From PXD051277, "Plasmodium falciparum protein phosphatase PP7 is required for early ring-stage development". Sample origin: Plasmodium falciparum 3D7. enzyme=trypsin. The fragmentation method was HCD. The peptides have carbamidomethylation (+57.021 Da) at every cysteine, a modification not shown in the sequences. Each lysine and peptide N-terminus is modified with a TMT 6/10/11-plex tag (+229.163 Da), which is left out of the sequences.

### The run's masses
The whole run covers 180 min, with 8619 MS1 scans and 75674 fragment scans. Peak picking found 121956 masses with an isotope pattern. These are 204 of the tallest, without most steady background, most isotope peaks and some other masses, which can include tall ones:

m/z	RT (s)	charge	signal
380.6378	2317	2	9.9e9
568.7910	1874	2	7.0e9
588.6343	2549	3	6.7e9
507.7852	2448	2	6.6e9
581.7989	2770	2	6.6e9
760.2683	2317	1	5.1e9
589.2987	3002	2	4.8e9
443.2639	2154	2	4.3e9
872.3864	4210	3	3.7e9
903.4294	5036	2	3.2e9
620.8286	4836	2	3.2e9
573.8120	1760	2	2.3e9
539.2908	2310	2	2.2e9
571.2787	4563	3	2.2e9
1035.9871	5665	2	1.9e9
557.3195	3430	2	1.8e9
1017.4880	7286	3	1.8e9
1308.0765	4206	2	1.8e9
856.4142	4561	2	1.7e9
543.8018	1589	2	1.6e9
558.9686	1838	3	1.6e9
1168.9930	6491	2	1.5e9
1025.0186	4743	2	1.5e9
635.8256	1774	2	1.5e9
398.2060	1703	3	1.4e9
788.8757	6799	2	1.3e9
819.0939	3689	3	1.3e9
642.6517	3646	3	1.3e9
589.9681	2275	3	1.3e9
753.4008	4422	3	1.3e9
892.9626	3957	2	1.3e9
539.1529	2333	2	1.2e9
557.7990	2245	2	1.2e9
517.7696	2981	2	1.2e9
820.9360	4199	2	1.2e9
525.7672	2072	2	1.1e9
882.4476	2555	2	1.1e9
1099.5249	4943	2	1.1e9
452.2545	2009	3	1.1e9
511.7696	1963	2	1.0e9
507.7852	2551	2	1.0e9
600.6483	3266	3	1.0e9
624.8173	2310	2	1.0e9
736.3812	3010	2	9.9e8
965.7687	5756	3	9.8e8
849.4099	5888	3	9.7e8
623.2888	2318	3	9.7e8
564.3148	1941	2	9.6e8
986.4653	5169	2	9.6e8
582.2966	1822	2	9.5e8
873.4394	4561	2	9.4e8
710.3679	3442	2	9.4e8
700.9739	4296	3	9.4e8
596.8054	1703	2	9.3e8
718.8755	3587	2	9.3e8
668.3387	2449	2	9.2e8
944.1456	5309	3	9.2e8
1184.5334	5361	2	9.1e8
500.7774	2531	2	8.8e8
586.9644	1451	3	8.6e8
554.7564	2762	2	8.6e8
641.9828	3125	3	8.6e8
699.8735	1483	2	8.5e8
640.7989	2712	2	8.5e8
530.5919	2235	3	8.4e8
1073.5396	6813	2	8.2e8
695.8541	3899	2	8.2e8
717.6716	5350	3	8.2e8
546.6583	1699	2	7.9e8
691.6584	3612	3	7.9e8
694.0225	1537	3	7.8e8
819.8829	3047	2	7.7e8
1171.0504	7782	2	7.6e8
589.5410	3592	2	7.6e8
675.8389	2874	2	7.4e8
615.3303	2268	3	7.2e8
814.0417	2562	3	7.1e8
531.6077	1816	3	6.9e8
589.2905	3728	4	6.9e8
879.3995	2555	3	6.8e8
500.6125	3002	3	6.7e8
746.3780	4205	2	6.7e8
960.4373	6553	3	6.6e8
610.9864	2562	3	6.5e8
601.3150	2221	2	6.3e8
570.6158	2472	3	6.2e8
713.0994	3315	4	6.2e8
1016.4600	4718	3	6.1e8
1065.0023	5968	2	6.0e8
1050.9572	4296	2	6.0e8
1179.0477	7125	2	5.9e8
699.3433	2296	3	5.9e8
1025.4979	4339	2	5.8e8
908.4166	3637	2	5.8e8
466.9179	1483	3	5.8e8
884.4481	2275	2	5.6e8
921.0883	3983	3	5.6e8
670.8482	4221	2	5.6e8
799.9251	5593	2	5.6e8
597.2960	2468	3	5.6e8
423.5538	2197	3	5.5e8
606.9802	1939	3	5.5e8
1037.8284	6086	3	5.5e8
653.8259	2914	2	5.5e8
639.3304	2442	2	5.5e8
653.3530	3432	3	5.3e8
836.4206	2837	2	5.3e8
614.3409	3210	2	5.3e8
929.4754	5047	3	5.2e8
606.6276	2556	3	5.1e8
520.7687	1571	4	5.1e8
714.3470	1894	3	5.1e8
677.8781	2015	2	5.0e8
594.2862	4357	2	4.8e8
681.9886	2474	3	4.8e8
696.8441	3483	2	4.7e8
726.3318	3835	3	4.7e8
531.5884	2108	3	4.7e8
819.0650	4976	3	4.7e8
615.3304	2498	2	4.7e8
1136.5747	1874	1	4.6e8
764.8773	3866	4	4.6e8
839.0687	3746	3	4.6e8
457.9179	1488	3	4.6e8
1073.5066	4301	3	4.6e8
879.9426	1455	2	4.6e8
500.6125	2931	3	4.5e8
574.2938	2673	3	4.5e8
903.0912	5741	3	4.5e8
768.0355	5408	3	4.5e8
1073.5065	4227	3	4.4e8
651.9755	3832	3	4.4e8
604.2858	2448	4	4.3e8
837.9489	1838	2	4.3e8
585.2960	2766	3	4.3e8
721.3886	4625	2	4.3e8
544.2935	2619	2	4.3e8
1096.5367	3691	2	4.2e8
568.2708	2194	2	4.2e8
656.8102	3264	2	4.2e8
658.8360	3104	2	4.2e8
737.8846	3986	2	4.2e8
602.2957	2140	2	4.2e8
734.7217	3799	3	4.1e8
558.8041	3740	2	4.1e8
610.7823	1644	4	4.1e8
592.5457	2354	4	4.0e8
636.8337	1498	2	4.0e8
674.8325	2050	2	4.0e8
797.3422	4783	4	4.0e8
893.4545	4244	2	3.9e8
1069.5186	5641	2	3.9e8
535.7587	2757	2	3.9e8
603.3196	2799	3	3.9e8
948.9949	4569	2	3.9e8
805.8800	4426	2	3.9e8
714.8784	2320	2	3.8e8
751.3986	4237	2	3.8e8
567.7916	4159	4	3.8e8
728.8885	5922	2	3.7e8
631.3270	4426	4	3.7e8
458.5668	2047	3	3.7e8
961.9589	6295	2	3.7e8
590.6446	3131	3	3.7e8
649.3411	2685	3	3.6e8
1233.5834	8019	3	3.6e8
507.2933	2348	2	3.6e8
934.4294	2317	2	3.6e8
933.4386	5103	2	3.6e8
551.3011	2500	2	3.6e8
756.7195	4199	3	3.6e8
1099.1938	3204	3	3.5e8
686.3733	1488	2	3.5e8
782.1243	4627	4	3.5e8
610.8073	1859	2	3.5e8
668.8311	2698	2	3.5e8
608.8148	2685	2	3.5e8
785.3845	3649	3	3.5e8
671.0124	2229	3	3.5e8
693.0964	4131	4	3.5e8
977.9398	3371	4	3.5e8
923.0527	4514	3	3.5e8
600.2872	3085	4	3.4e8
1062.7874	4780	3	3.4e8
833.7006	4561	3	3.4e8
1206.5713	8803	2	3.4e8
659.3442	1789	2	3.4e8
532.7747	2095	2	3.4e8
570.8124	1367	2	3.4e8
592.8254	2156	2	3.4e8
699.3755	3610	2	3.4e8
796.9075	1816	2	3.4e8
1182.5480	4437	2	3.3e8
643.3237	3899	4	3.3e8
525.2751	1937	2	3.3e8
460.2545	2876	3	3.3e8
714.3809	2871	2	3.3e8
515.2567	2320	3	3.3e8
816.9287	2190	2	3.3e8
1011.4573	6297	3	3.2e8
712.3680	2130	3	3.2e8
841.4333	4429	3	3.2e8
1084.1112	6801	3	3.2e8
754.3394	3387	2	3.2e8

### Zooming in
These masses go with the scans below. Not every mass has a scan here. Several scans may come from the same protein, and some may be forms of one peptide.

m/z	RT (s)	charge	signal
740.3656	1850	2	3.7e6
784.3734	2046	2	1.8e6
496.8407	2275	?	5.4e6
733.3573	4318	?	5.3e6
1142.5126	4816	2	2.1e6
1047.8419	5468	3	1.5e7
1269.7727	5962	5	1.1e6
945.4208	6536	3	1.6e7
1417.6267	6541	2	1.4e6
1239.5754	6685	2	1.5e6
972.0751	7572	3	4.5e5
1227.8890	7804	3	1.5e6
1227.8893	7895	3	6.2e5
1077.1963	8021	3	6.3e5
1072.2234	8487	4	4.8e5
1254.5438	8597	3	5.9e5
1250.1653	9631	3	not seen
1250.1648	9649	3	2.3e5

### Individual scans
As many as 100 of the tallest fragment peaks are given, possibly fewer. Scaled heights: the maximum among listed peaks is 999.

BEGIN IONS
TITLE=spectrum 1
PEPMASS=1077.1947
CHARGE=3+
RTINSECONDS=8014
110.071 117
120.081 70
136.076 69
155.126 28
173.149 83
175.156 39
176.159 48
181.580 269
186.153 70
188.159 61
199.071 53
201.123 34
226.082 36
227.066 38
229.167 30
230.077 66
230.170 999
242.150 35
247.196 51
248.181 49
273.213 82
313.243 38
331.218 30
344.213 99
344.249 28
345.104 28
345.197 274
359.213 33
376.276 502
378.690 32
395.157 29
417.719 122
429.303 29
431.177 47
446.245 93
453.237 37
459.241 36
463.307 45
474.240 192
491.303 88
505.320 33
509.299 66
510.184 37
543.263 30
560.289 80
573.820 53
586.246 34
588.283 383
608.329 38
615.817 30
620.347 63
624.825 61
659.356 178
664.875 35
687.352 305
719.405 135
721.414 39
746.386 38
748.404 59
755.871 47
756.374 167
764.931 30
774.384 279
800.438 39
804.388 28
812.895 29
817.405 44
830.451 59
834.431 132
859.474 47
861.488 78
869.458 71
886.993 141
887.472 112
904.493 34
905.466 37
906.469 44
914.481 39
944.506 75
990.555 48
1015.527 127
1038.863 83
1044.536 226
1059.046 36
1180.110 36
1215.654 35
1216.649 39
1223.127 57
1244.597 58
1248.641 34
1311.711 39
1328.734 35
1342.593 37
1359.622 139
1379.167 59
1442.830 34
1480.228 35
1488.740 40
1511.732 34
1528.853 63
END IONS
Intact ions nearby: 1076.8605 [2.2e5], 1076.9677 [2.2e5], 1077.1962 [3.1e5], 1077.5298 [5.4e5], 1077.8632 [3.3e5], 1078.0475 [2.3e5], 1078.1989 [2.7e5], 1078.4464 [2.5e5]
Interpreted peaks:
376.28 → y(1)
491.30 → y(2)
620.35 → y(3)
748.40 → y(4)
861.49 → y(5)
509.30 → y(6)²⁺
573.82 → y(7)²⁺
345.20 → b(1)
474.24 → b(2)
588.28 → b(3)
687.35 → b(4)
774.38 → b(5)
887.47 → b(6)
1015.53 → b(7)
1244.60 → b(9)
1359.62 → b(10)
1215.65 → y(8)-H3PO4
608.33 → y(8)-H3PO4²⁺
1328.73 → y(9)-H3PO4
664.88 → y(9)-H3PO4²⁺
721.41 → y(10)-H3PO4²⁺
1528.85 → y(11)-H3PO4
764.93 → y(11)-H3PO4²⁺
830.45 → y(12)-H3PO4²⁺
886.99 → y(13)-H3PO4²⁺
944.51 → y(14)-H3PO4²⁺
1059.05 → y(16)-H3PO4²⁺
1223.13 → y(19)-H3PO4²⁺
756.37 → b(5)-H2O
869.46 → b(6)-H2O
1342.59 → b(10)-NH3
446.25 → a(2)
560.29 → a(3)
659.36 → a(4)
746.39 → a(5)
859.47 → a(6)
1044.54 → prec-H3PO4³⁺
201.12 → int. SL
230.08 → int. ND
242.15 → int. LQ
345.10 → int. NDD
230.17 → tag ion
1216.65 → y(8)-H3PO4 13C
Putative peptide: DENVSLQNDDIMSLIS(+79.97)ERLQEDK
How sure: 99%

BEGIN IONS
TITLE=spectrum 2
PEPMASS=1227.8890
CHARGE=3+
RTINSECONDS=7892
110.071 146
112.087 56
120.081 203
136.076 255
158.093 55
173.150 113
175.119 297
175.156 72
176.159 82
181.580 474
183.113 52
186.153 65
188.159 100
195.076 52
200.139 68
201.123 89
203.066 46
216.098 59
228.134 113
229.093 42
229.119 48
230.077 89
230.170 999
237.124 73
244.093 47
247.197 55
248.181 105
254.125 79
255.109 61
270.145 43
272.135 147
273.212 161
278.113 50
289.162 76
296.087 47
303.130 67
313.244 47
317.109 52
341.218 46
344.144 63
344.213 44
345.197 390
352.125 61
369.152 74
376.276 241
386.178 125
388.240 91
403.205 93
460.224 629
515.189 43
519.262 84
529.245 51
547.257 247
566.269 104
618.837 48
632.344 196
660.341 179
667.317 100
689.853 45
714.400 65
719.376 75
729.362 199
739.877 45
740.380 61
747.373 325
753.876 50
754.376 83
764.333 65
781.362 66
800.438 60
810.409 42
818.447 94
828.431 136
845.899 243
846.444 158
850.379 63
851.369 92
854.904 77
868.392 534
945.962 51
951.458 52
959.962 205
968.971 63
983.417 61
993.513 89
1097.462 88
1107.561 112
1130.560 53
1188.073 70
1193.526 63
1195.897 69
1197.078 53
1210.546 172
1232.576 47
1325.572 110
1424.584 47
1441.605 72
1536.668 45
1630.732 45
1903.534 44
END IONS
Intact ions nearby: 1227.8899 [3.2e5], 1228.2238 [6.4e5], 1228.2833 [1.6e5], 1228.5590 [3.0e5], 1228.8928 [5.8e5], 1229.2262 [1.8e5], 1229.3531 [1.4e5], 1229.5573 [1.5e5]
Interpreted peaks:
175.12 → y(1)
289.16 → y(2)
403.21 → y(3)
566.27 → y(4)
667.32 → y(5)
781.36 → y(6)
868.39 → y(7)
983.42 → y(8)
1097.46 → y(9)
1210.55 → y(10)
1325.57 → y(11)
345.20 → b(1)
460.22 → b(2)
547.26 → b(3)
660.34 → b(4)
747.37 → b(5)
846.44 → b(6)
993.51 → b(7)
1107.56 → b(8)
753.88 → b(11)²⁺
158.09 → y(1)-NH3
272.14 → y(2)-NH3
386.18 → y(3)-NH3
764.33 → y(6)-NH3
850.38 → y(7)-H2O
851.37 → y(7)-NH3
1193.53 → y(10)-NH3
1536.67 → y(13)-NH3
529.25 → b(3)-H2O
729.36 → b(5)-H2O
828.43 → b(6)-H2O
845.90 → b(13)-H3PO4²⁺
519.26 → a(3)
632.34 → a(4)
719.38 → a(5)
818.45 → a(6)
183.11 → int. SL-H2O
200.14 → int. LN-CO
201.12 → int. SL
203.07 → int. DS
216.10 → int. NT
228.13 → int. LN
229.09 → int. NN
229.12 → int. DL
230.08 → int. ND
244.09 → int. NE
278.11 → int. YN
303.13 → int. SNT
317.11 → int. NDS
341.22 → int. LNL
344.14 → int. LDD
112.09 → immonium R-NH3
120.08 → immonium F
136.08 → immonium Y
230.17 → tag ion
754.38 → b(11)²⁺ 13C
Putative peptide: DDSLSVFNRNES(+79.97)DLNLLDDINDSNTYNNR
How sure: 99%

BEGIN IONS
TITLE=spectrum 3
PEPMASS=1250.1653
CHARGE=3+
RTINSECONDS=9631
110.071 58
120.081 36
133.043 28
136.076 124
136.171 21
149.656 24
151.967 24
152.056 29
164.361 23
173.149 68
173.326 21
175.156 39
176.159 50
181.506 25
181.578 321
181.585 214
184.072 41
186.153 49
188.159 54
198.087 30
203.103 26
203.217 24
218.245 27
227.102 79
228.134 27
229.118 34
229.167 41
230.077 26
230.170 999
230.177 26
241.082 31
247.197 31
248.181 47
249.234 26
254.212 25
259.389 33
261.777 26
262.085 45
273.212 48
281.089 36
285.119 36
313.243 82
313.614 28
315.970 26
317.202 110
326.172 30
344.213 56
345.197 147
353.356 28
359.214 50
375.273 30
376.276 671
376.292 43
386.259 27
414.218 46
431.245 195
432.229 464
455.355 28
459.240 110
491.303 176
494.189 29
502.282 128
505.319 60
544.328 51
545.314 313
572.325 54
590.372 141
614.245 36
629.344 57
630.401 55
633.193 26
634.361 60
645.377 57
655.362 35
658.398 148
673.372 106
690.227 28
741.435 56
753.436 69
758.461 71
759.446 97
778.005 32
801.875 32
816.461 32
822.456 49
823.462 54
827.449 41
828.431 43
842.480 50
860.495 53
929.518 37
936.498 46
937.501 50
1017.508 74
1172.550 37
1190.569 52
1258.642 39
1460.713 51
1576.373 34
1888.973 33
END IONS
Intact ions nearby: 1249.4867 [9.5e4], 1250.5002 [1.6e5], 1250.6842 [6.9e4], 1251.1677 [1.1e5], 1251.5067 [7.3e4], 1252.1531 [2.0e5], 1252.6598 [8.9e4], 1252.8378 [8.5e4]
Interpreted peaks:
376.28 → y(1)
491.30 → y(2)
590.37 → y(3)
753.44 → y(4)
317.20 → b(1)
432.23 → b(2)
545.31 → b(3)
658.40 → b(4)
759.45 → b(5)
860.50 → b(6)
822.46 → y(5)-H3PO4
936.50 → y(6)-H3PO4
414.22 → b(2)-H2O
741.44 → b(5)-H2O
842.48 → b(6)-H2O
630.40 → a(4)
133.04 → immonium C(cam)
136.08 → immonium Y
230.17 → tag ion
937.50 → y(6)-H3PO4 13C
Putative peptide: SDIITTCLDNDYSNM(+15.99)NYS(+79.97)S(+79.97)DNS(+79.97)YVDK
How sure: 15%
Other contenders: SDIITTCLDNDY(+79.97)SNM(+15.99)NYS(+79.97)SDNS(+79.97)YVDK 10%; SDIITTCLDNDY(+79.97)SNM(+15.99)NYSS(+79.97)DNS(+79.97)YVDK 10%; SDIITTCLDNDYSNM(+15.99)NY(+79.97)SS(+79.97)DNS(+79.97)YVDK 10%

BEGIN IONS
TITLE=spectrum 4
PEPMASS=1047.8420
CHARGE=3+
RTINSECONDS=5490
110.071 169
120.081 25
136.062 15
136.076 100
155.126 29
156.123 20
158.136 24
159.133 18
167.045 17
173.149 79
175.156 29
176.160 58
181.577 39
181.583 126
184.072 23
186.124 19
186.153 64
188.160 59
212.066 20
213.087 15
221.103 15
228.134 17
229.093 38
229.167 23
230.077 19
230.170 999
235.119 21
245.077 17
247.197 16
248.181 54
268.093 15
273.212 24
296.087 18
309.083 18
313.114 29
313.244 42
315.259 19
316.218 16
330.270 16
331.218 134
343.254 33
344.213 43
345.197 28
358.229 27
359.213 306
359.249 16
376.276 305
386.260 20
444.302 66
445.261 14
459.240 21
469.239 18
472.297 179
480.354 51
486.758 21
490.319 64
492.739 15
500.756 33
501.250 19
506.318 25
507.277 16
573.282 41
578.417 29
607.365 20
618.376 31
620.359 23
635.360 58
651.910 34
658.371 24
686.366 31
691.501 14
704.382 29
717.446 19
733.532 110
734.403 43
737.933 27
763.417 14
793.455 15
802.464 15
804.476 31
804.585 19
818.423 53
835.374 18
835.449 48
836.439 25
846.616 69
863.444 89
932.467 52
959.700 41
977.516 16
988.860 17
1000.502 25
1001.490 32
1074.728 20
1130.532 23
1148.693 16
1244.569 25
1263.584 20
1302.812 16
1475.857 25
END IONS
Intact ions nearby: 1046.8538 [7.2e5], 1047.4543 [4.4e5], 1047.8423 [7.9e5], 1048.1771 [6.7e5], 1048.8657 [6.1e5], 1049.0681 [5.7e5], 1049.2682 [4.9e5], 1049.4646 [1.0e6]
Interpreted peaks:
376.28 → y(1)
733.53 → y(2)
846.62 → y(3)
959.70 → y(4)
480.35 → y(4)²⁺
1074.73 → y(5)
1302.81 → y(7)
651.91 → y(7)²⁺
737.93 → y(9)²⁺
359.21 → b(1)
472.30 → b(2)
635.36 → b(3)
359.25 → y(1)-NH3
793.46 → y(10)-NH3²⁺
704.38 → b(4)-H3PO4
818.42 → b(5)-H3PO4
932.47 → b(6)-H3PO4
331.22 → a(1)
444.30 → a(2)
607.37 → a(3)
136.08 → immonium Y
230.17 → tag ion
Putative peptide: EIYS(+79.97)NNS(+79.97)ENVQGDNNDIIKK
How sure: 99%

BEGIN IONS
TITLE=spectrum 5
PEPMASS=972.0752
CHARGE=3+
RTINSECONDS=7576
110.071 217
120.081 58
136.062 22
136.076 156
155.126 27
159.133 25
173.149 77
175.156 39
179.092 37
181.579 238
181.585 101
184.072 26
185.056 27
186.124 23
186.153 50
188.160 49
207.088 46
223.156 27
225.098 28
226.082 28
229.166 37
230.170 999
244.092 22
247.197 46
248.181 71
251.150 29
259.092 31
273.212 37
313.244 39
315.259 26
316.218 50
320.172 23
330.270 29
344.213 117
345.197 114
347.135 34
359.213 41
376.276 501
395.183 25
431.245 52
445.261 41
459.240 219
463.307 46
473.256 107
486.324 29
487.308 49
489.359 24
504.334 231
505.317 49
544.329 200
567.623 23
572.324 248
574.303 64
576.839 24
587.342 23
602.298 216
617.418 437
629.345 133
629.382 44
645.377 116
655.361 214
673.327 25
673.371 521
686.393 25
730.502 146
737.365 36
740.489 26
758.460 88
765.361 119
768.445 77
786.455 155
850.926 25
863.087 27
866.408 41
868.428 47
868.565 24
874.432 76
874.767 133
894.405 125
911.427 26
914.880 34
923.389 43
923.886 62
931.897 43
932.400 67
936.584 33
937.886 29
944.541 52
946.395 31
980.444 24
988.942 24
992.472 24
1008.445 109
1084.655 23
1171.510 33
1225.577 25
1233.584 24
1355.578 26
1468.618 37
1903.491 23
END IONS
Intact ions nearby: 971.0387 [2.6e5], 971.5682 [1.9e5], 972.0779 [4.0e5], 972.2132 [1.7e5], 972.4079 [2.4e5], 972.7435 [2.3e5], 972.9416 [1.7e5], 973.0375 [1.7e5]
Interpreted peaks:
376.28 → y(1)
504.33 → y(2)
617.42 → y(3)
730.50 → y(4)
344.21 → b(1)
473.26 → b(2)
602.30 → b(3)
765.36 → b(4)
894.41 → b(5)
1008.45 → b(6)
1171.51 → b(7)
486.32 → y(2)-H2O
487.31 → y(2)-NH3
936.58 → y(6)-H3PO4
1468.62 → b(10)-H3PO4
316.22 → a(1)
445.26 → a(2)
574.30 → a(3)
737.37 → a(4)
866.41 → a(5)
110.07 → immonium H
120.08 → immonium F
136.08 → immonium Y
230.17 → tag ion
Putative peptide: NEEYENYS(+79.97)NNS(+79.97)FS(+79.97)HILQK
How sure: 85%

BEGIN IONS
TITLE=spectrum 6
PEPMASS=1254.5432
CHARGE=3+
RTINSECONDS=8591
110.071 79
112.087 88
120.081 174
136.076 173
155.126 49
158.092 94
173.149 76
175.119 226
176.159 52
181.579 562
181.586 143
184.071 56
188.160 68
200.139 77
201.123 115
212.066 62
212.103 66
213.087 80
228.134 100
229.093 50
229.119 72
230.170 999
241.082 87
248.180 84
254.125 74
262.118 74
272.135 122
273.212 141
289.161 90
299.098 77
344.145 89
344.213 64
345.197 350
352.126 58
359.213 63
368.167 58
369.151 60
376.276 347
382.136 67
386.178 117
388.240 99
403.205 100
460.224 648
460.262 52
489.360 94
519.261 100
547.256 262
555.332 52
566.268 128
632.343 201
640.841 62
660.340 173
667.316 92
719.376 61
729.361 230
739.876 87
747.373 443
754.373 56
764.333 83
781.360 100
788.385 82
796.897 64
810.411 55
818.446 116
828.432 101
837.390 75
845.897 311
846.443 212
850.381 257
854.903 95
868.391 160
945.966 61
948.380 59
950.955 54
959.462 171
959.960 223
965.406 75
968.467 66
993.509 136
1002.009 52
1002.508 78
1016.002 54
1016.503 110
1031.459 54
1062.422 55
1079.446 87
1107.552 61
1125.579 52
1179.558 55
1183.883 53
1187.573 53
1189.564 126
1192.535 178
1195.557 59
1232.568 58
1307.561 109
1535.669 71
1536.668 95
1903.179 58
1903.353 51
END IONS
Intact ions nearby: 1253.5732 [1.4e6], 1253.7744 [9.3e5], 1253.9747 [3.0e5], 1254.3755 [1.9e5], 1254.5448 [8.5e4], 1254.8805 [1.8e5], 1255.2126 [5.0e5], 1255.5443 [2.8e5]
Relative to scan 2, this peptide measures about 79.96 Da heavier. Recurring here: scan 2's b(7), b(8), y(1), y(2), y(3), y(4), y(5) and y(6).
Interpreted peaks:
175.12 → y(1)
289.16 → y(2)
403.21 → y(3)
566.27 → y(4)
667.32 → y(5)
781.36 → y(6)
345.20 → b(1)
460.22 → b(2)
547.26 → b(3)
660.34 → b(4)
747.37 → b(5)
846.44 → b(6)
993.51 → b(7)
1107.55 → b(8)
158.09 → y(1)-NH3
272.14 → y(2)-NH3
386.18 → y(3)-NH3
764.33 → y(6)-NH3
850.38 → y(7)-H3PO4
965.41 → y(8)-H3PO4
1079.45 → y(9)-H3PO4
1192.54 → y(10)-H3PO4
1307.56 → y(11)-H3PO4
1535.67 → y(13)-H3PO4
729.36 → b(5)-H2O
828.43 → b(6)-H2O
788.39 → b(12)-H3PO4²⁺
845.90 → b(13)-H3PO4²⁺
959.46 → b(15)-H3PO4²⁺
1016.00 → b(16)-H3PO4²⁺
1187.57 → b(19)-H3PO4²⁺
519.26 → a(3)
632.34 → a(4)
719.38 → a(5)
818.45 → a(6)
200.14 → int. LN-CO
201.12 → int. SL
228.13 → int. LN
229.09 → int. NN
229.12 → int. DL
262.12 → int. FN
344.15 → int. LDD
112.09 → immonium R-NH3
120.08 → immonium F
136.08 → immonium Y
230.17 → tag ion
959.96 → b(15)-H3PO4²⁺ 13C
1016.50 → b(16)-H3PO4²⁺ 13C
1536.67 → y(13)-H3PO4 13C
Putative peptide: DDSLSVFNRNES(+79.97)DLNLLDDINDS(+79.97)NTYNNR
How sure: 99%

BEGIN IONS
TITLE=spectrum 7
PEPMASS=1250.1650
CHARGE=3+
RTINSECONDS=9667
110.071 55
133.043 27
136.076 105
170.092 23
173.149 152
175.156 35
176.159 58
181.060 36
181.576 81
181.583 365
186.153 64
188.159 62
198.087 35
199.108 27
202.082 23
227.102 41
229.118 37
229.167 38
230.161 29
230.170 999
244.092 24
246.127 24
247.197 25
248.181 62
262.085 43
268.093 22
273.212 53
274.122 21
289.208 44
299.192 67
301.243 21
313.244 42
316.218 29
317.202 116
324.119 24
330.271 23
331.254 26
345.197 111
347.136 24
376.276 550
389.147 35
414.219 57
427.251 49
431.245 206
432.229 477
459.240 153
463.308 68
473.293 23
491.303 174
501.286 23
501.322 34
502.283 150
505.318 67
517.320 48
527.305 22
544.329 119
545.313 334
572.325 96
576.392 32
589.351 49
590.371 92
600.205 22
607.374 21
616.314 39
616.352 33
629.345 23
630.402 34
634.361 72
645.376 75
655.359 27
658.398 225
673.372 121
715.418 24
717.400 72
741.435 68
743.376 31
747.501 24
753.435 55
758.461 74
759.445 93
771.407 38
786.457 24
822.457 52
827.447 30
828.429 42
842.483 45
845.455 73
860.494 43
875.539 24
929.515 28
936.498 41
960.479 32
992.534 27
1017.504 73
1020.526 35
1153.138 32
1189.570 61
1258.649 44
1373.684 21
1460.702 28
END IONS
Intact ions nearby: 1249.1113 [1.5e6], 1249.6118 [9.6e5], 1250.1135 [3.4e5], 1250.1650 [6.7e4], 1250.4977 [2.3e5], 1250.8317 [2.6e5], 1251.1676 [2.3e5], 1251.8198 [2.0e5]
Interpreted peaks:
376.28 → y(1)
491.30 → y(2)
590.37 → y(3)
753.44 → y(4)
317.20 → b(1)
432.23 → b(2)
545.31 → b(3)
658.40 → b(4)
759.45 → b(5)
860.49 → b(6)
1020.53 → b(7)
473.29 → y(2)-H2O
822.46 → y(5)-H3PO4
936.50 → y(6)-H3PO4
414.22 → b(2)-H2O
527.31 → b(3)-H2O
741.44 → b(5)-H2O
842.48 → b(6)-H2O
289.21 → a(1)
517.32 → a(3)
630.40 → a(4)
992.53 → a(7)
389.15 → int. CLD
133.04 → immonium C(cam)
136.08 → immonium Y
230.17 → tag ion
Putative peptide: SDIITTCLDNDYSNM(+15.99)NYS(+79.97)S(+79.97)DNS(+79.97)YVDK
How sure: 15%
Other contenders: SDIITTCLDNDYSNM(+15.99)NY(+79.97)SS(+79.97)DNS(+79.97)YVDK 10%; SDIITTCLDNDY(+79.97)SNM(+15.99)NYS(+79.97)SDNS(+79.97)YVDK 10%; SDIITTCLDNDY(+79.97)SNM(+15.99)NYSS(+79.97)DNS(+79.97)YVDK 10%

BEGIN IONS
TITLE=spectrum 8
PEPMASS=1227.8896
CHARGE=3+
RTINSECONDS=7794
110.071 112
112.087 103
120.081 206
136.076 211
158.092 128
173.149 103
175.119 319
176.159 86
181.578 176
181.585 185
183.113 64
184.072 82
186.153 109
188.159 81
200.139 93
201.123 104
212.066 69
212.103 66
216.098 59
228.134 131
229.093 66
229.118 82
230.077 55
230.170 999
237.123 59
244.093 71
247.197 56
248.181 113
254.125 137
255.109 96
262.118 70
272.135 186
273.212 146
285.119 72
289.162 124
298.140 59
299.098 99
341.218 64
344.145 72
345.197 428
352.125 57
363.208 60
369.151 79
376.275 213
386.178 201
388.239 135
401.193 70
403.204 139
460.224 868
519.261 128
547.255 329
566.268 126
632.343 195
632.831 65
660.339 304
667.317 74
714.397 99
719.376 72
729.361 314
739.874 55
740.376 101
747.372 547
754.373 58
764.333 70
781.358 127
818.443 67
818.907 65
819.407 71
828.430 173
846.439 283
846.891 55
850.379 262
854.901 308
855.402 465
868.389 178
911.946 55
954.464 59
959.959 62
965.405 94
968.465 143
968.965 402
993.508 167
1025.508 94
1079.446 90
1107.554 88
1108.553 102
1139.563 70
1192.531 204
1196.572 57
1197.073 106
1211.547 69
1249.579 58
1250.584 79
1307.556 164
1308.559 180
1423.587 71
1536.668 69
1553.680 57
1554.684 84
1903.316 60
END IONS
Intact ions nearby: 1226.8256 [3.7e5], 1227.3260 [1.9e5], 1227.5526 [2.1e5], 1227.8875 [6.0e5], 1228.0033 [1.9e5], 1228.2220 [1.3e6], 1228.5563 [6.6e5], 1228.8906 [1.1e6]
Same precursor as scan 2, but 2 min earlier. A modification may sit on another residue here, which would move the fragments between the two sites. The peaks in common include that scan's b(7), b(8), y(1), y(2), y(3), y(4), y(5) and y(6).
Interpreted peaks:
175.12 → y(1)
289.16 → y(2)
403.20 → y(3)
566.27 → y(4)
667.32 → y(5)
781.36 → y(6)
345.20 → b(1)
460.22 → b(2)
547.26 → b(3)
660.34 → b(4)
747.37 → b(5)
846.44 → b(6)
993.51 → b(7)
1107.55 → b(8)
854.90 → b(13)²⁺
968.47 → b(15)²⁺
1196.57 → b(19)²⁺
158.09 → y(1)-NH3
272.14 → y(2)-NH3
386.18 → y(3)-NH3
764.33 → y(6)-NH3
850.38 → y(7)-H3PO4
965.41 → y(8)-H3PO4
1079.45 → y(9)-H3PO4
1192.53 → y(10)-H3PO4
1307.56 → y(11)-H3PO4
729.36 → b(5)-H2O
828.43 → b(6)-H2O
959.96 → b(15)-NH3²⁺
519.26 → a(3)
632.34 → a(4)
719.38 → a(5)
818.44 → a(6)
183.11 → int. SL-H2O
200.14 → int. LN-CO
201.12 → int. SL
216.10 → int. NT
228.13 → int. LN
229.09 → int. NN
229.12 → int. DL
230.08 → int. ND
244.09 → int. NE
262.12 → int. FN
341.22 → int. LNL
344.15 → int. LDD
112.09 → immonium R-NH3
120.08 → immonium F
136.08 → immonium Y
230.17 → tag ion
855.40 → b(13)²⁺ 13C
1108.55 → b(8) 13C
1197.07 → b(19)²⁺ 13C
1308.56 → y(11)-H3PO4 13C
Putative peptide: DDSLSVFNRNESDLNLLDDINDS(+79.97)NTYNNR
How sure: 99%

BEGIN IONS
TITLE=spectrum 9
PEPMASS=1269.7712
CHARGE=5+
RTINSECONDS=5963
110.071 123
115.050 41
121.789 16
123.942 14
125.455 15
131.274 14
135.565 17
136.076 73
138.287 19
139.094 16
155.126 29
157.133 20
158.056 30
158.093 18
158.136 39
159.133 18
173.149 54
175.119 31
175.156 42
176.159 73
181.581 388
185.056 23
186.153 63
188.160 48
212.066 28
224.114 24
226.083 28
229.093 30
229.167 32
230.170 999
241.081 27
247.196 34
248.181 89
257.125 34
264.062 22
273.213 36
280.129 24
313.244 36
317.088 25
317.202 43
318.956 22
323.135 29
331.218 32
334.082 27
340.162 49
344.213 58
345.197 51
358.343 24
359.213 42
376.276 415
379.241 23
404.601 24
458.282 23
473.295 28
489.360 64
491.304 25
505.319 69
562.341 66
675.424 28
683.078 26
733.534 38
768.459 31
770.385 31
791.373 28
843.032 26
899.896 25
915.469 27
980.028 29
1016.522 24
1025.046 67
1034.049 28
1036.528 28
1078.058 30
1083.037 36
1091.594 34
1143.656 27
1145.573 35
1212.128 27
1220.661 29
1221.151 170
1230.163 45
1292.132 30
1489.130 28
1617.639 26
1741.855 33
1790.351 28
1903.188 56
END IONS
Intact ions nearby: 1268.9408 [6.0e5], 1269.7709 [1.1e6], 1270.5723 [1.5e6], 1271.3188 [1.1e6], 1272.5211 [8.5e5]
Interpreted peaks: no ion series assigned
Putative peptide: unidentified

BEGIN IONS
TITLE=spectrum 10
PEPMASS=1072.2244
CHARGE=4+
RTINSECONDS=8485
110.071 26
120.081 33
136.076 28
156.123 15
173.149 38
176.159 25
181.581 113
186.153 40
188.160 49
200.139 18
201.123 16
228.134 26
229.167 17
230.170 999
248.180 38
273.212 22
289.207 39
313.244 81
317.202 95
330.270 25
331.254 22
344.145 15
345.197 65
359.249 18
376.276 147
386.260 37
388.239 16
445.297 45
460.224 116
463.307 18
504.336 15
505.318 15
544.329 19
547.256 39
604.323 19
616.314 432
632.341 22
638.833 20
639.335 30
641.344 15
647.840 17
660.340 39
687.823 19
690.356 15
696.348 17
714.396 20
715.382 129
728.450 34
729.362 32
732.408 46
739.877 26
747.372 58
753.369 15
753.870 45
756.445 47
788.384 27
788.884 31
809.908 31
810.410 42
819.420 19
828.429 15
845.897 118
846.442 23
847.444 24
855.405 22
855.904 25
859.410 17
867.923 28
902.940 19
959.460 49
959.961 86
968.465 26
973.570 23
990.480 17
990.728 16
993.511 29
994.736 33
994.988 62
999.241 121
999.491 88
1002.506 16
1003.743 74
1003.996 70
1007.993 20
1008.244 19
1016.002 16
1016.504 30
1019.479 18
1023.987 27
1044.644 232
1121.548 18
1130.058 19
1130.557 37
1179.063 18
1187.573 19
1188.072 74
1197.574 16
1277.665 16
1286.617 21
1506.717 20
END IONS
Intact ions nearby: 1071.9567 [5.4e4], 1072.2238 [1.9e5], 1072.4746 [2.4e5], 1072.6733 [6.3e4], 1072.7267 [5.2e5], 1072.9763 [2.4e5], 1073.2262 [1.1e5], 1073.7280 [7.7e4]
Interpreted peaks: no ion series assigned
Putative peptide: not identified

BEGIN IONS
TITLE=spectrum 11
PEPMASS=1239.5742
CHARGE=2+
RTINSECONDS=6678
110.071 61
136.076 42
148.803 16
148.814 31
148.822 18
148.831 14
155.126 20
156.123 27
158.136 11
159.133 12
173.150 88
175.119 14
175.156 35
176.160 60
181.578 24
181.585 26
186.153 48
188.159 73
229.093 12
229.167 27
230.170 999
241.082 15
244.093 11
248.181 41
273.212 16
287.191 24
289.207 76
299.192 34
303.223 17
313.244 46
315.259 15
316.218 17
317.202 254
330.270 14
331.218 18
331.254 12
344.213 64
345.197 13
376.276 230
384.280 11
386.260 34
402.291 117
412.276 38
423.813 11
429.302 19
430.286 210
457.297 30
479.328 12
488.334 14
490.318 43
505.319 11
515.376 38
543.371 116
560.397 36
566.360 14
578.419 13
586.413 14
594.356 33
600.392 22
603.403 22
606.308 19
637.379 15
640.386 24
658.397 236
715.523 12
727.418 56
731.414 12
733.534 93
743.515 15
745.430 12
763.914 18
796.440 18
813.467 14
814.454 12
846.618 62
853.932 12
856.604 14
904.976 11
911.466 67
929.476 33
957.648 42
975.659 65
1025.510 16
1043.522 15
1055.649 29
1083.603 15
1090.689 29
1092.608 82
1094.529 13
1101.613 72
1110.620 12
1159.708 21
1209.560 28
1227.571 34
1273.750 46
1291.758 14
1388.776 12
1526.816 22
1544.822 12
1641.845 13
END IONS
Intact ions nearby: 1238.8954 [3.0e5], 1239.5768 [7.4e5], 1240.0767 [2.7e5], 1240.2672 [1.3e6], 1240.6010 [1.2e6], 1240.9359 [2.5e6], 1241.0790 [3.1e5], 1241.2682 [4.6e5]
Interpreted peaks:
376.28 → y(1)
733.53 → y(2)
846.62 → y(3)
975.66 → y(4)
1090.69 → y(5)
317.20 → b(1)
430.29 → b(2)
543.37 → b(3)
658.40 → b(4)
715.52 → y(2)-H2O
957.65 → y(4)-H2O
1159.71 → y(6)-H3PO4
1273.75 → y(7)-H3PO4
637.38 → y(7)-H3PO4²⁺
1388.78 → y(8)-H3PO4
412.28 → b(2)-H2O
640.39 → b(4)-H2O
727.42 → b(5)-H3PO4
289.21 → a(1)
402.29 → a(2)
515.38 → a(3)
600.39 → int. EIK
230.17 → tag ion
Putative peptide: SLLDS(+79.97)S(+79.97)DNS(+79.97)DEIKK
How sure: 85%

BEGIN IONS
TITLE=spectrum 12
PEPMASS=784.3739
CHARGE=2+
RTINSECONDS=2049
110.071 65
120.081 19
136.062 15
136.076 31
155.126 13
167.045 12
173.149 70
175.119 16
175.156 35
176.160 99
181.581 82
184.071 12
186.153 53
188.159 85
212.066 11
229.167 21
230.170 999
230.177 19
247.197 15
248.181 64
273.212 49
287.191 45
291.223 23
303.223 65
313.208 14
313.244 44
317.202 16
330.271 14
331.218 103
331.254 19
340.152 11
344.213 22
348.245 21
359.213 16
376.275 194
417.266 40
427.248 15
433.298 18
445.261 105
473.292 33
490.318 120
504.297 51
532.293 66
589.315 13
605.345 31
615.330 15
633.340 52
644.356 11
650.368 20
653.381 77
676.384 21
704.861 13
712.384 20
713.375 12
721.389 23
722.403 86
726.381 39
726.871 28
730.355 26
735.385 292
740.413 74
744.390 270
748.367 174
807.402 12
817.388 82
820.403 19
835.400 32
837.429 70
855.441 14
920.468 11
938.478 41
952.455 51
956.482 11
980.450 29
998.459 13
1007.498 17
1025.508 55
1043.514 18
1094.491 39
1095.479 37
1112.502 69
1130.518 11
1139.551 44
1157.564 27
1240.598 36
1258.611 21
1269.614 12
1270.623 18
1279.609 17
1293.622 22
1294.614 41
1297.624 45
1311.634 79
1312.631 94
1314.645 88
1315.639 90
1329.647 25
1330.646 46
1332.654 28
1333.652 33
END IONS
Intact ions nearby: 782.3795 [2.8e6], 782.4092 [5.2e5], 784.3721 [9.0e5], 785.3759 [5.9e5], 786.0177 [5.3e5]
Interpreted peaks:
376.28 → y(1)
490.32 → y(2)
653.38 → y(3)
331.22 → b(1)
445.26 → b(2)
532.29 → b(3)
633.34 → b(4)
748.37 → b(5)
473.29 → y(2)-NH3
722.40 → y(4)-H3PO4
837.43 → y(5)-H3PO4
938.48 → y(6)-H3PO4
1025.51 → y(7)-H3PO4
1139.55 → y(8)-H3PO4
427.25 → b(2)-H2O
615.33 → b(4)-H2O
730.36 → b(5)-H2O
817.39 → b(6)-H3PO4
980.45 → b(7)-H3PO4
1094.49 → b(8)-H3PO4
303.22 → a(1)
417.27 → a(2)
504.30 → a(3)
605.35 → a(4)
735.39 → prec-H3PO4²⁺
136.08 → immonium Y
230.17 → tag ion
Putative peptide: TNSTDS(+79.97)YNK
How sure: 98%

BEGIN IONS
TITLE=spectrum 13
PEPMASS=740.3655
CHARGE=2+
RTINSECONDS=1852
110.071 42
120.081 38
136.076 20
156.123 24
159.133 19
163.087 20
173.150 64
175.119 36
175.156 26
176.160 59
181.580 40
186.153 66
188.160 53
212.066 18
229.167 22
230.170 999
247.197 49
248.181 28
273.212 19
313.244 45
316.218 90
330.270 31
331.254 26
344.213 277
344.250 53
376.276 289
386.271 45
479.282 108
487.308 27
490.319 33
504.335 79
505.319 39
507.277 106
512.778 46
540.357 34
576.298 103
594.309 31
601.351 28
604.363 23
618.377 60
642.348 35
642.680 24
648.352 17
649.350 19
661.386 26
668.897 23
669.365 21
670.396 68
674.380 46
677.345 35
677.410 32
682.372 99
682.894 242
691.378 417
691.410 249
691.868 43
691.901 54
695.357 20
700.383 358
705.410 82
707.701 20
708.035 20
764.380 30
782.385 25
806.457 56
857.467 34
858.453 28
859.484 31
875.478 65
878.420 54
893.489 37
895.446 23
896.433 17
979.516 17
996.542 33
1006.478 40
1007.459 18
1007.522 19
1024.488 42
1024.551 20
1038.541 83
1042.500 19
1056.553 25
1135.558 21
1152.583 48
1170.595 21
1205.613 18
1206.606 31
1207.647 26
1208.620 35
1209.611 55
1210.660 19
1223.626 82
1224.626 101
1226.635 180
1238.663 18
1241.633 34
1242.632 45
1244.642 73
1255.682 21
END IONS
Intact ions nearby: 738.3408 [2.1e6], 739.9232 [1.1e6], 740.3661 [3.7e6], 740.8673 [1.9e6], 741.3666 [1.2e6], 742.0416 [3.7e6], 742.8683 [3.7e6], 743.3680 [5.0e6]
Interpreted peaks:
376.28 → y(1)
504.34 → y(2)
618.38 → y(3)
705.41 → y(4)
806.46 → y(5)
344.21 → b(1)
507.28 → b(2)
487.31 → y(2)-NH3
601.35 → y(3)-NH3
875.48 → y(6)-H3PO4
1038.54 → y(7)-H3PO4
576.30 → b(3)-H3PO4
677.35 → b(4)-H3PO4
764.38 → b(5)-H3PO4
878.42 → b(6)-H3PO4
1006.48 → b(7)-H3PO4
316.22 → a(1)
479.28 → a(2)
691.38 → prec-H3PO4²⁺
136.08 → immonium Y
230.17 → tag ion
Putative peptide: NYS(+79.97)TSNQK
How sure: 85%
Other contenders: NYST(+79.97)SNQK 10%; NYSTS(+79.97)NQK 5%

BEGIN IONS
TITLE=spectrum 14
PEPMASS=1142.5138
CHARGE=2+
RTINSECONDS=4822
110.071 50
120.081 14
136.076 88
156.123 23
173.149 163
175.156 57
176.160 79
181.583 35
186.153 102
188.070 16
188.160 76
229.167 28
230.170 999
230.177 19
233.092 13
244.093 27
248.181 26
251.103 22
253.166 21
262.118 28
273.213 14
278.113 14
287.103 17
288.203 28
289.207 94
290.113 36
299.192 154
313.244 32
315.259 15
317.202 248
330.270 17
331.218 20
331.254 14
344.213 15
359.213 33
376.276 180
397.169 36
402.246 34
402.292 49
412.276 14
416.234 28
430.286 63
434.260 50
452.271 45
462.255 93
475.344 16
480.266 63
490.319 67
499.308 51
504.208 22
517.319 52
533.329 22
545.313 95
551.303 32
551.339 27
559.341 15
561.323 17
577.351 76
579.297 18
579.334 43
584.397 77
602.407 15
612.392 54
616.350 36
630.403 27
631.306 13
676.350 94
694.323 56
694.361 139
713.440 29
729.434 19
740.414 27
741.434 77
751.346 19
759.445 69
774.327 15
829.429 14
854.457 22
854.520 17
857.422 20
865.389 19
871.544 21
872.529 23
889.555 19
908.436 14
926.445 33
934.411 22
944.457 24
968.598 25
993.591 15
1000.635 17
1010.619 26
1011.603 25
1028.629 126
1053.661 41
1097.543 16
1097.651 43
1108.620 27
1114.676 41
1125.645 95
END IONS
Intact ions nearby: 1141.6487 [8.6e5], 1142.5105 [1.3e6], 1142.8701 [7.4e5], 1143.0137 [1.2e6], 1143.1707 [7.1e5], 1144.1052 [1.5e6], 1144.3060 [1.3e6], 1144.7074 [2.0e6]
Interpreted peaks:
376.28 → y(1)
490.32 → y(2)
577.35 → y(3)
740.41 → y(4)
854.46 → y(5)
1097.54 → y(7)
317.20 → b(1)
480.27 → b(2)
579.33 → b(3)
694.36 → b(4)
857.42 → b(5)
944.46 → b(6)
559.34 → y(3)-H2O
462.26 → b(2)-H2O
561.32 → b(3)-H2O
676.35 → b(4)-H2O
926.45 → b(6)-H2O
289.21 → a(1)
452.27 → a(2)
551.34 → a(3)
829.43 → a(5)
136.08 → immonium Y
230.17 → tag ion
Putative peptide: SYVDYSY(+79.97)NENYSNK
How sure: 90%
Other contenders: SYVDYS(+79.97)YNENYSNK 5%

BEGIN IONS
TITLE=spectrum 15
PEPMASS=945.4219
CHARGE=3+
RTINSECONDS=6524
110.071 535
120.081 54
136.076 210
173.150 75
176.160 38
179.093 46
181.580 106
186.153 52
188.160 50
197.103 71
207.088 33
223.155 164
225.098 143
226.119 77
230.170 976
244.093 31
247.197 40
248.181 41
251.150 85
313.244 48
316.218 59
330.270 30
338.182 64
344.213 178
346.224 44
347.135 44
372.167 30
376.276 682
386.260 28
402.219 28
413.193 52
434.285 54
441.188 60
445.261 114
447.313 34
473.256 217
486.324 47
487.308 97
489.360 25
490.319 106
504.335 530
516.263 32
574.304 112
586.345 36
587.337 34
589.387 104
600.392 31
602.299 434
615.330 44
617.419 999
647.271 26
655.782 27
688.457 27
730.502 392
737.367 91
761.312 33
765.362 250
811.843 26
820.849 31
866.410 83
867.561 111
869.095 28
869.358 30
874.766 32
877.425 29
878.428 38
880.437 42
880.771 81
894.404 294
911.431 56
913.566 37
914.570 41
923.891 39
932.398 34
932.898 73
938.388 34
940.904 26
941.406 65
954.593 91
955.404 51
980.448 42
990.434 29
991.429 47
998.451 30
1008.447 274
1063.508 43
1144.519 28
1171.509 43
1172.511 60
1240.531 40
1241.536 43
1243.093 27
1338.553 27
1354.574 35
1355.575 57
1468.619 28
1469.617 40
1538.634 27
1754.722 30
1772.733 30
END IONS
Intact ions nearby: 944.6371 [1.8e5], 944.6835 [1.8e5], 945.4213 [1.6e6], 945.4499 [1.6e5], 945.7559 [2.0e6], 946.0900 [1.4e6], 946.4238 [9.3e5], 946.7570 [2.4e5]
Compared with scan 5, this peptide measures about 79.96 Da lighter. Shared peaks include scan 5's b(4), b(5), b(6), b(7), y(1), y(2), y(3) and y(4).
Interpreted peaks:
376.28 → y(1)
504.34 → y(2)
617.42 → y(3)
730.50 → y(4)
867.56 → y(5)
434.29 → y(5)²⁺
954.59 → y(6)
344.21 → b(1)
473.26 → b(2)
602.30 → b(3)
765.36 → b(4)
894.40 → b(5)
1008.45 → b(6)
1171.51 → b(7)
486.32 → y(2)-H2O
487.31 → y(2)-NH3
600.39 → y(3)-NH3
990.43 → b(6)-H2O
991.43 → b(6)-NH3
1240.53 → b(8)-H3PO4
1354.57 → b(9)-H3PO4
1468.62 → b(10)-H3PO4
316.22 → a(1)
445.26 → a(2)
574.30 → a(3)
737.37 → a(4)
866.41 → a(5)
980.45 → a(6)
197.10 → int. SH-CO
207.09 → int. SH-H2O
223.16 → int. HI-CO
225.10 → int. SH
244.09 → int. EN
251.15 → int. HI
338.18 → int. SHI
372.17 → int. FSH
110.07 → immonium H
120.08 → immonium F
136.08 → immonium Y
230.17 → tag ion
1172.51 → b(7) 13C
1241.54 → b(8)-H3PO4 13C
1355.58 → b(9)-H3PO4 13C
1469.62 → b(10)-H3PO4 13C
Putative peptide: NEEYENYS(+79.97)NNS(+79.97)FSHILQK
How sure: 98%

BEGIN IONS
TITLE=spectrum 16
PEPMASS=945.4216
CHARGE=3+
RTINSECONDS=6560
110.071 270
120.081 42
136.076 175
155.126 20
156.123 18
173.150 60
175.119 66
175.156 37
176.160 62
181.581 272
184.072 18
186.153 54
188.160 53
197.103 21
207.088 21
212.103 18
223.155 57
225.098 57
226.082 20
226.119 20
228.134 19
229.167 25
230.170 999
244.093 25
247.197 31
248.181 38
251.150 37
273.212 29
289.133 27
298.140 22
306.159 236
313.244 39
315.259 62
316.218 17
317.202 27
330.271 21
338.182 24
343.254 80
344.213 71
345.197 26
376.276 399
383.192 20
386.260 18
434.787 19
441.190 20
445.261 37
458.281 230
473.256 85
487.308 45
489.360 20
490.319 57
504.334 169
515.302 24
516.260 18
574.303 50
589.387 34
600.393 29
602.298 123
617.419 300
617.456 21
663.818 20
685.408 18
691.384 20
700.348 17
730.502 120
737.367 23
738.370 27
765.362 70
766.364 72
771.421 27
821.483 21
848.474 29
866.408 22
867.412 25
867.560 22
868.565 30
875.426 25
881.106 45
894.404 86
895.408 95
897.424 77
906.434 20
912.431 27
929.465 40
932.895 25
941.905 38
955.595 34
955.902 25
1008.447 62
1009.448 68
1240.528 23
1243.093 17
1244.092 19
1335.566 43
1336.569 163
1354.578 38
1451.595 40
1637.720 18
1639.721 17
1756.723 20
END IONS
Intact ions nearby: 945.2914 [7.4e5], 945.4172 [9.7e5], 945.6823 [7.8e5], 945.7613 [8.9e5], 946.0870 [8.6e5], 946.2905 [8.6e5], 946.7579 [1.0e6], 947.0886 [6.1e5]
Same precursor as scan 15. Shared peaks include scan 15's b(4), b(5), b(6), y(1), y(2), y(3), y(4) and y(5).
Interpreted peaks:
376.28 → y(1)
504.33 → y(2)
617.42 → y(3)
730.50 → y(4)
867.56 → y(5)
344.21 → b(1)
473.26 → b(2)
602.30 → b(3)
765.36 → b(4)
894.40 → b(5)
1008.45 → b(6)
487.31 → y(2)-NH3
600.39 → y(3)-NH3
1240.53 → b(8)-H3PO4
1354.58 → b(9)-H3PO4
316.22 → a(1)
445.26 → a(2)
574.30 → a(3)
737.37 → a(4)
866.41 → a(5)
338.18 → int. SHI
110.07 → immonium H
120.08 → immonium F
136.08 → immonium Y
230.17 → tag ion
895.41 → b(5) 13C
1009.45 → b(6) 13C
Putative peptide: NEEYENYS(+79.97)NNS(+79.97)FSHILQK
How sure: 55%
Other contenders: NEEYENYS(+79.97)NNSFS(+79.97)HILQK 25%; NEEYENYSNNS(+79.97)FS(+79.97)HILQK 15%

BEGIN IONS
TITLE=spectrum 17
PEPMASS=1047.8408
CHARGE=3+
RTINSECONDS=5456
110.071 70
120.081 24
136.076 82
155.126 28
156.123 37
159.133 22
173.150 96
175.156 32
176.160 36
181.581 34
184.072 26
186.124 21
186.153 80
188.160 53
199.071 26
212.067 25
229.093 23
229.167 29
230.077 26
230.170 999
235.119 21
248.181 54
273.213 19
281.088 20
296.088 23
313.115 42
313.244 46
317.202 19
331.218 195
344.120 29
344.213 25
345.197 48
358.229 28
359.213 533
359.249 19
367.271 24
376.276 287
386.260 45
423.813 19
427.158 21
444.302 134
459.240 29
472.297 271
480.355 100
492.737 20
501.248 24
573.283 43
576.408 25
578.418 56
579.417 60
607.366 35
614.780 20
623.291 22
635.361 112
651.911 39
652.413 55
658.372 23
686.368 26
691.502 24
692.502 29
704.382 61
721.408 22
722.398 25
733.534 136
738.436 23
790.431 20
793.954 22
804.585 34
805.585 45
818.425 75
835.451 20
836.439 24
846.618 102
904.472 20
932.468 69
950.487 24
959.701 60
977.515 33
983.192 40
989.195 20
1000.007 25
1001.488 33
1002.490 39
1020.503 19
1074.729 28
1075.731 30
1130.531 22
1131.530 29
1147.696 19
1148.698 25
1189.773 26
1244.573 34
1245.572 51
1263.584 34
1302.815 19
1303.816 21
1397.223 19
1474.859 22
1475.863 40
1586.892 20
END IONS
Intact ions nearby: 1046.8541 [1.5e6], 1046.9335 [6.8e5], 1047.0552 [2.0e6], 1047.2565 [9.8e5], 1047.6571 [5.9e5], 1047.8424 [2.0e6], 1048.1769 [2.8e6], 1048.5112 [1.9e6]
Same precursor as scan 4. The peaks in common include scan 4's y(1), y(2), y(3), y(4), y(4)²⁺, y(5), y(7) and y(7)²⁺.
Interpreted peaks:
376.28 → y(1)
733.53 → y(2)
367.27 → y(2)²⁺
846.62 → y(3)
423.81 → y(3)²⁺
959.70 → y(4)
480.36 → y(4)²⁺
1074.73 → y(5)
1302.82 → y(7)
651.91 → y(7)²⁺
1474.86 → y(9)
359.21 → b(1)
472.30 → b(2)
635.36 → b(3)
359.25 → y(1)-NH3
1245.57 → y(17)-NH3²⁺
704.38 → b(4)-H3PO4
818.43 → b(5)-H3PO4
932.47 → b(6)-H3PO4
331.22 → a(1)
444.30 → a(2)
607.37 → a(3)
229.09 → int. NN
230.08 → int. DN
344.12 → int. DNN
136.08 → immonium Y
230.17 → tag ion
652.41 → y(7)²⁺ 13C
1075.73 → y(5) 13C
1303.82 → y(7) 13C
Putative peptide: EIYS(+79.97)NNS(+79.97)ENVQGDNNDIIKK
How sure: 99%

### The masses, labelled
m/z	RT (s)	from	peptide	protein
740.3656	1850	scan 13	NYS(+79.97)TSNQK (site uncertain)	Spindle assembly abnormal protein 4, putative (Q8IKP6)
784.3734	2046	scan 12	TNSTDS(+79.97)YNK	Spindle assembly abnormal protein 4, putative (Q8IKP6)
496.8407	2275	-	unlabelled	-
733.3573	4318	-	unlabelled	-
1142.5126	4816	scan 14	SYVDYSY(+79.97)NENYSNK (site uncertain)	Spindle assembly abnormal protein 4, putative (Q8IKP6)
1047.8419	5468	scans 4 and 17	EIYS(+79.97)NNS(+79.97)ENVQGDNNDIIKK	Spindle assembly abnormal protein 4, putative (Q8IKP6)
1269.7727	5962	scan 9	unlabelled	-
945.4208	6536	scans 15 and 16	NEEYENYS(+79.97)NNS(+79.97)FSHILQK	Spindle assembly abnormal protein 4, putative (Q8IKP6)
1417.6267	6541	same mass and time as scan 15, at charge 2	NEEYENYS(+79.97)NNS(+79.97)FSHILQK	Spindle assembly abnormal protein 4, putative (Q8IKP6)
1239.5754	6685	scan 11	SLLDS(+79.97)S(+79.97)DNS(+79.97)DEIKK	Spindle assembly abnormal protein 4, putative (Q8IKP6)
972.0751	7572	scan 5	NEEYENYS(+79.97)NNS(+79.97)FS(+79.97)HILQK	Spindle assembly abnormal protein 4, putative (Q8IKP6)
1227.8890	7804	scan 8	DDSLSVFNRNESDLNLLDDINDS(+79.97)NTYNNR	Spindle assembly abnormal protein 4, putative (Q8IKP6)
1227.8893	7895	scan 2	DDSLSVFNRNES(+79.97)DLNLLDDINDSNTYNNR	Spindle assembly abnormal protein 4, putative (Q8IKP6)
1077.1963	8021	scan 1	DENVSLQNDDIMSLIS(+79.97)ERLQEDK	Spindle assembly abnormal protein 4, putative (Q8IKP6)
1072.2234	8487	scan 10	unlabelled	-
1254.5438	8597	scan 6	DDSLSVFNRNES(+79.97)DLNLLDDINDS(+79.97)NTYNNR	Spindle assembly abnormal protein 4, putative (Q8IKP6)
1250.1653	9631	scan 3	SDIITTCLDNDYSNM(+15.99)NYS(+79.97)S(+79.97)DNS(+79.97)YVDK (only a guess)	Spindle assembly abnormal protein 4, putative (Q8IKP6), if the peptide is right
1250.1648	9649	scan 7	SDIITTCLDNDYSNM(+15.99)NYS(+79.97)S(+79.97)DNS(+79.97)YVDK (only a guess)	Spindle assembly abnormal protein 4, putative (Q8IKP6), if the peptide is right

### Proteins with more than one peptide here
- Scans 1, 2, 4, 5, 6, 8, 11, 12, 13, 14, 15, 16 and 17: 8 peptides of Spindle assembly abnormal protein 4, putative (PF3D7_1458500, Q8IKP6). These scans cover residues 57-76, 192-205, 232-260, 311-328, 356-378, 1025-1038, 1269-1276 and 1292-1300 of its 1469 residues. Scans 3 and 7 may belong here too.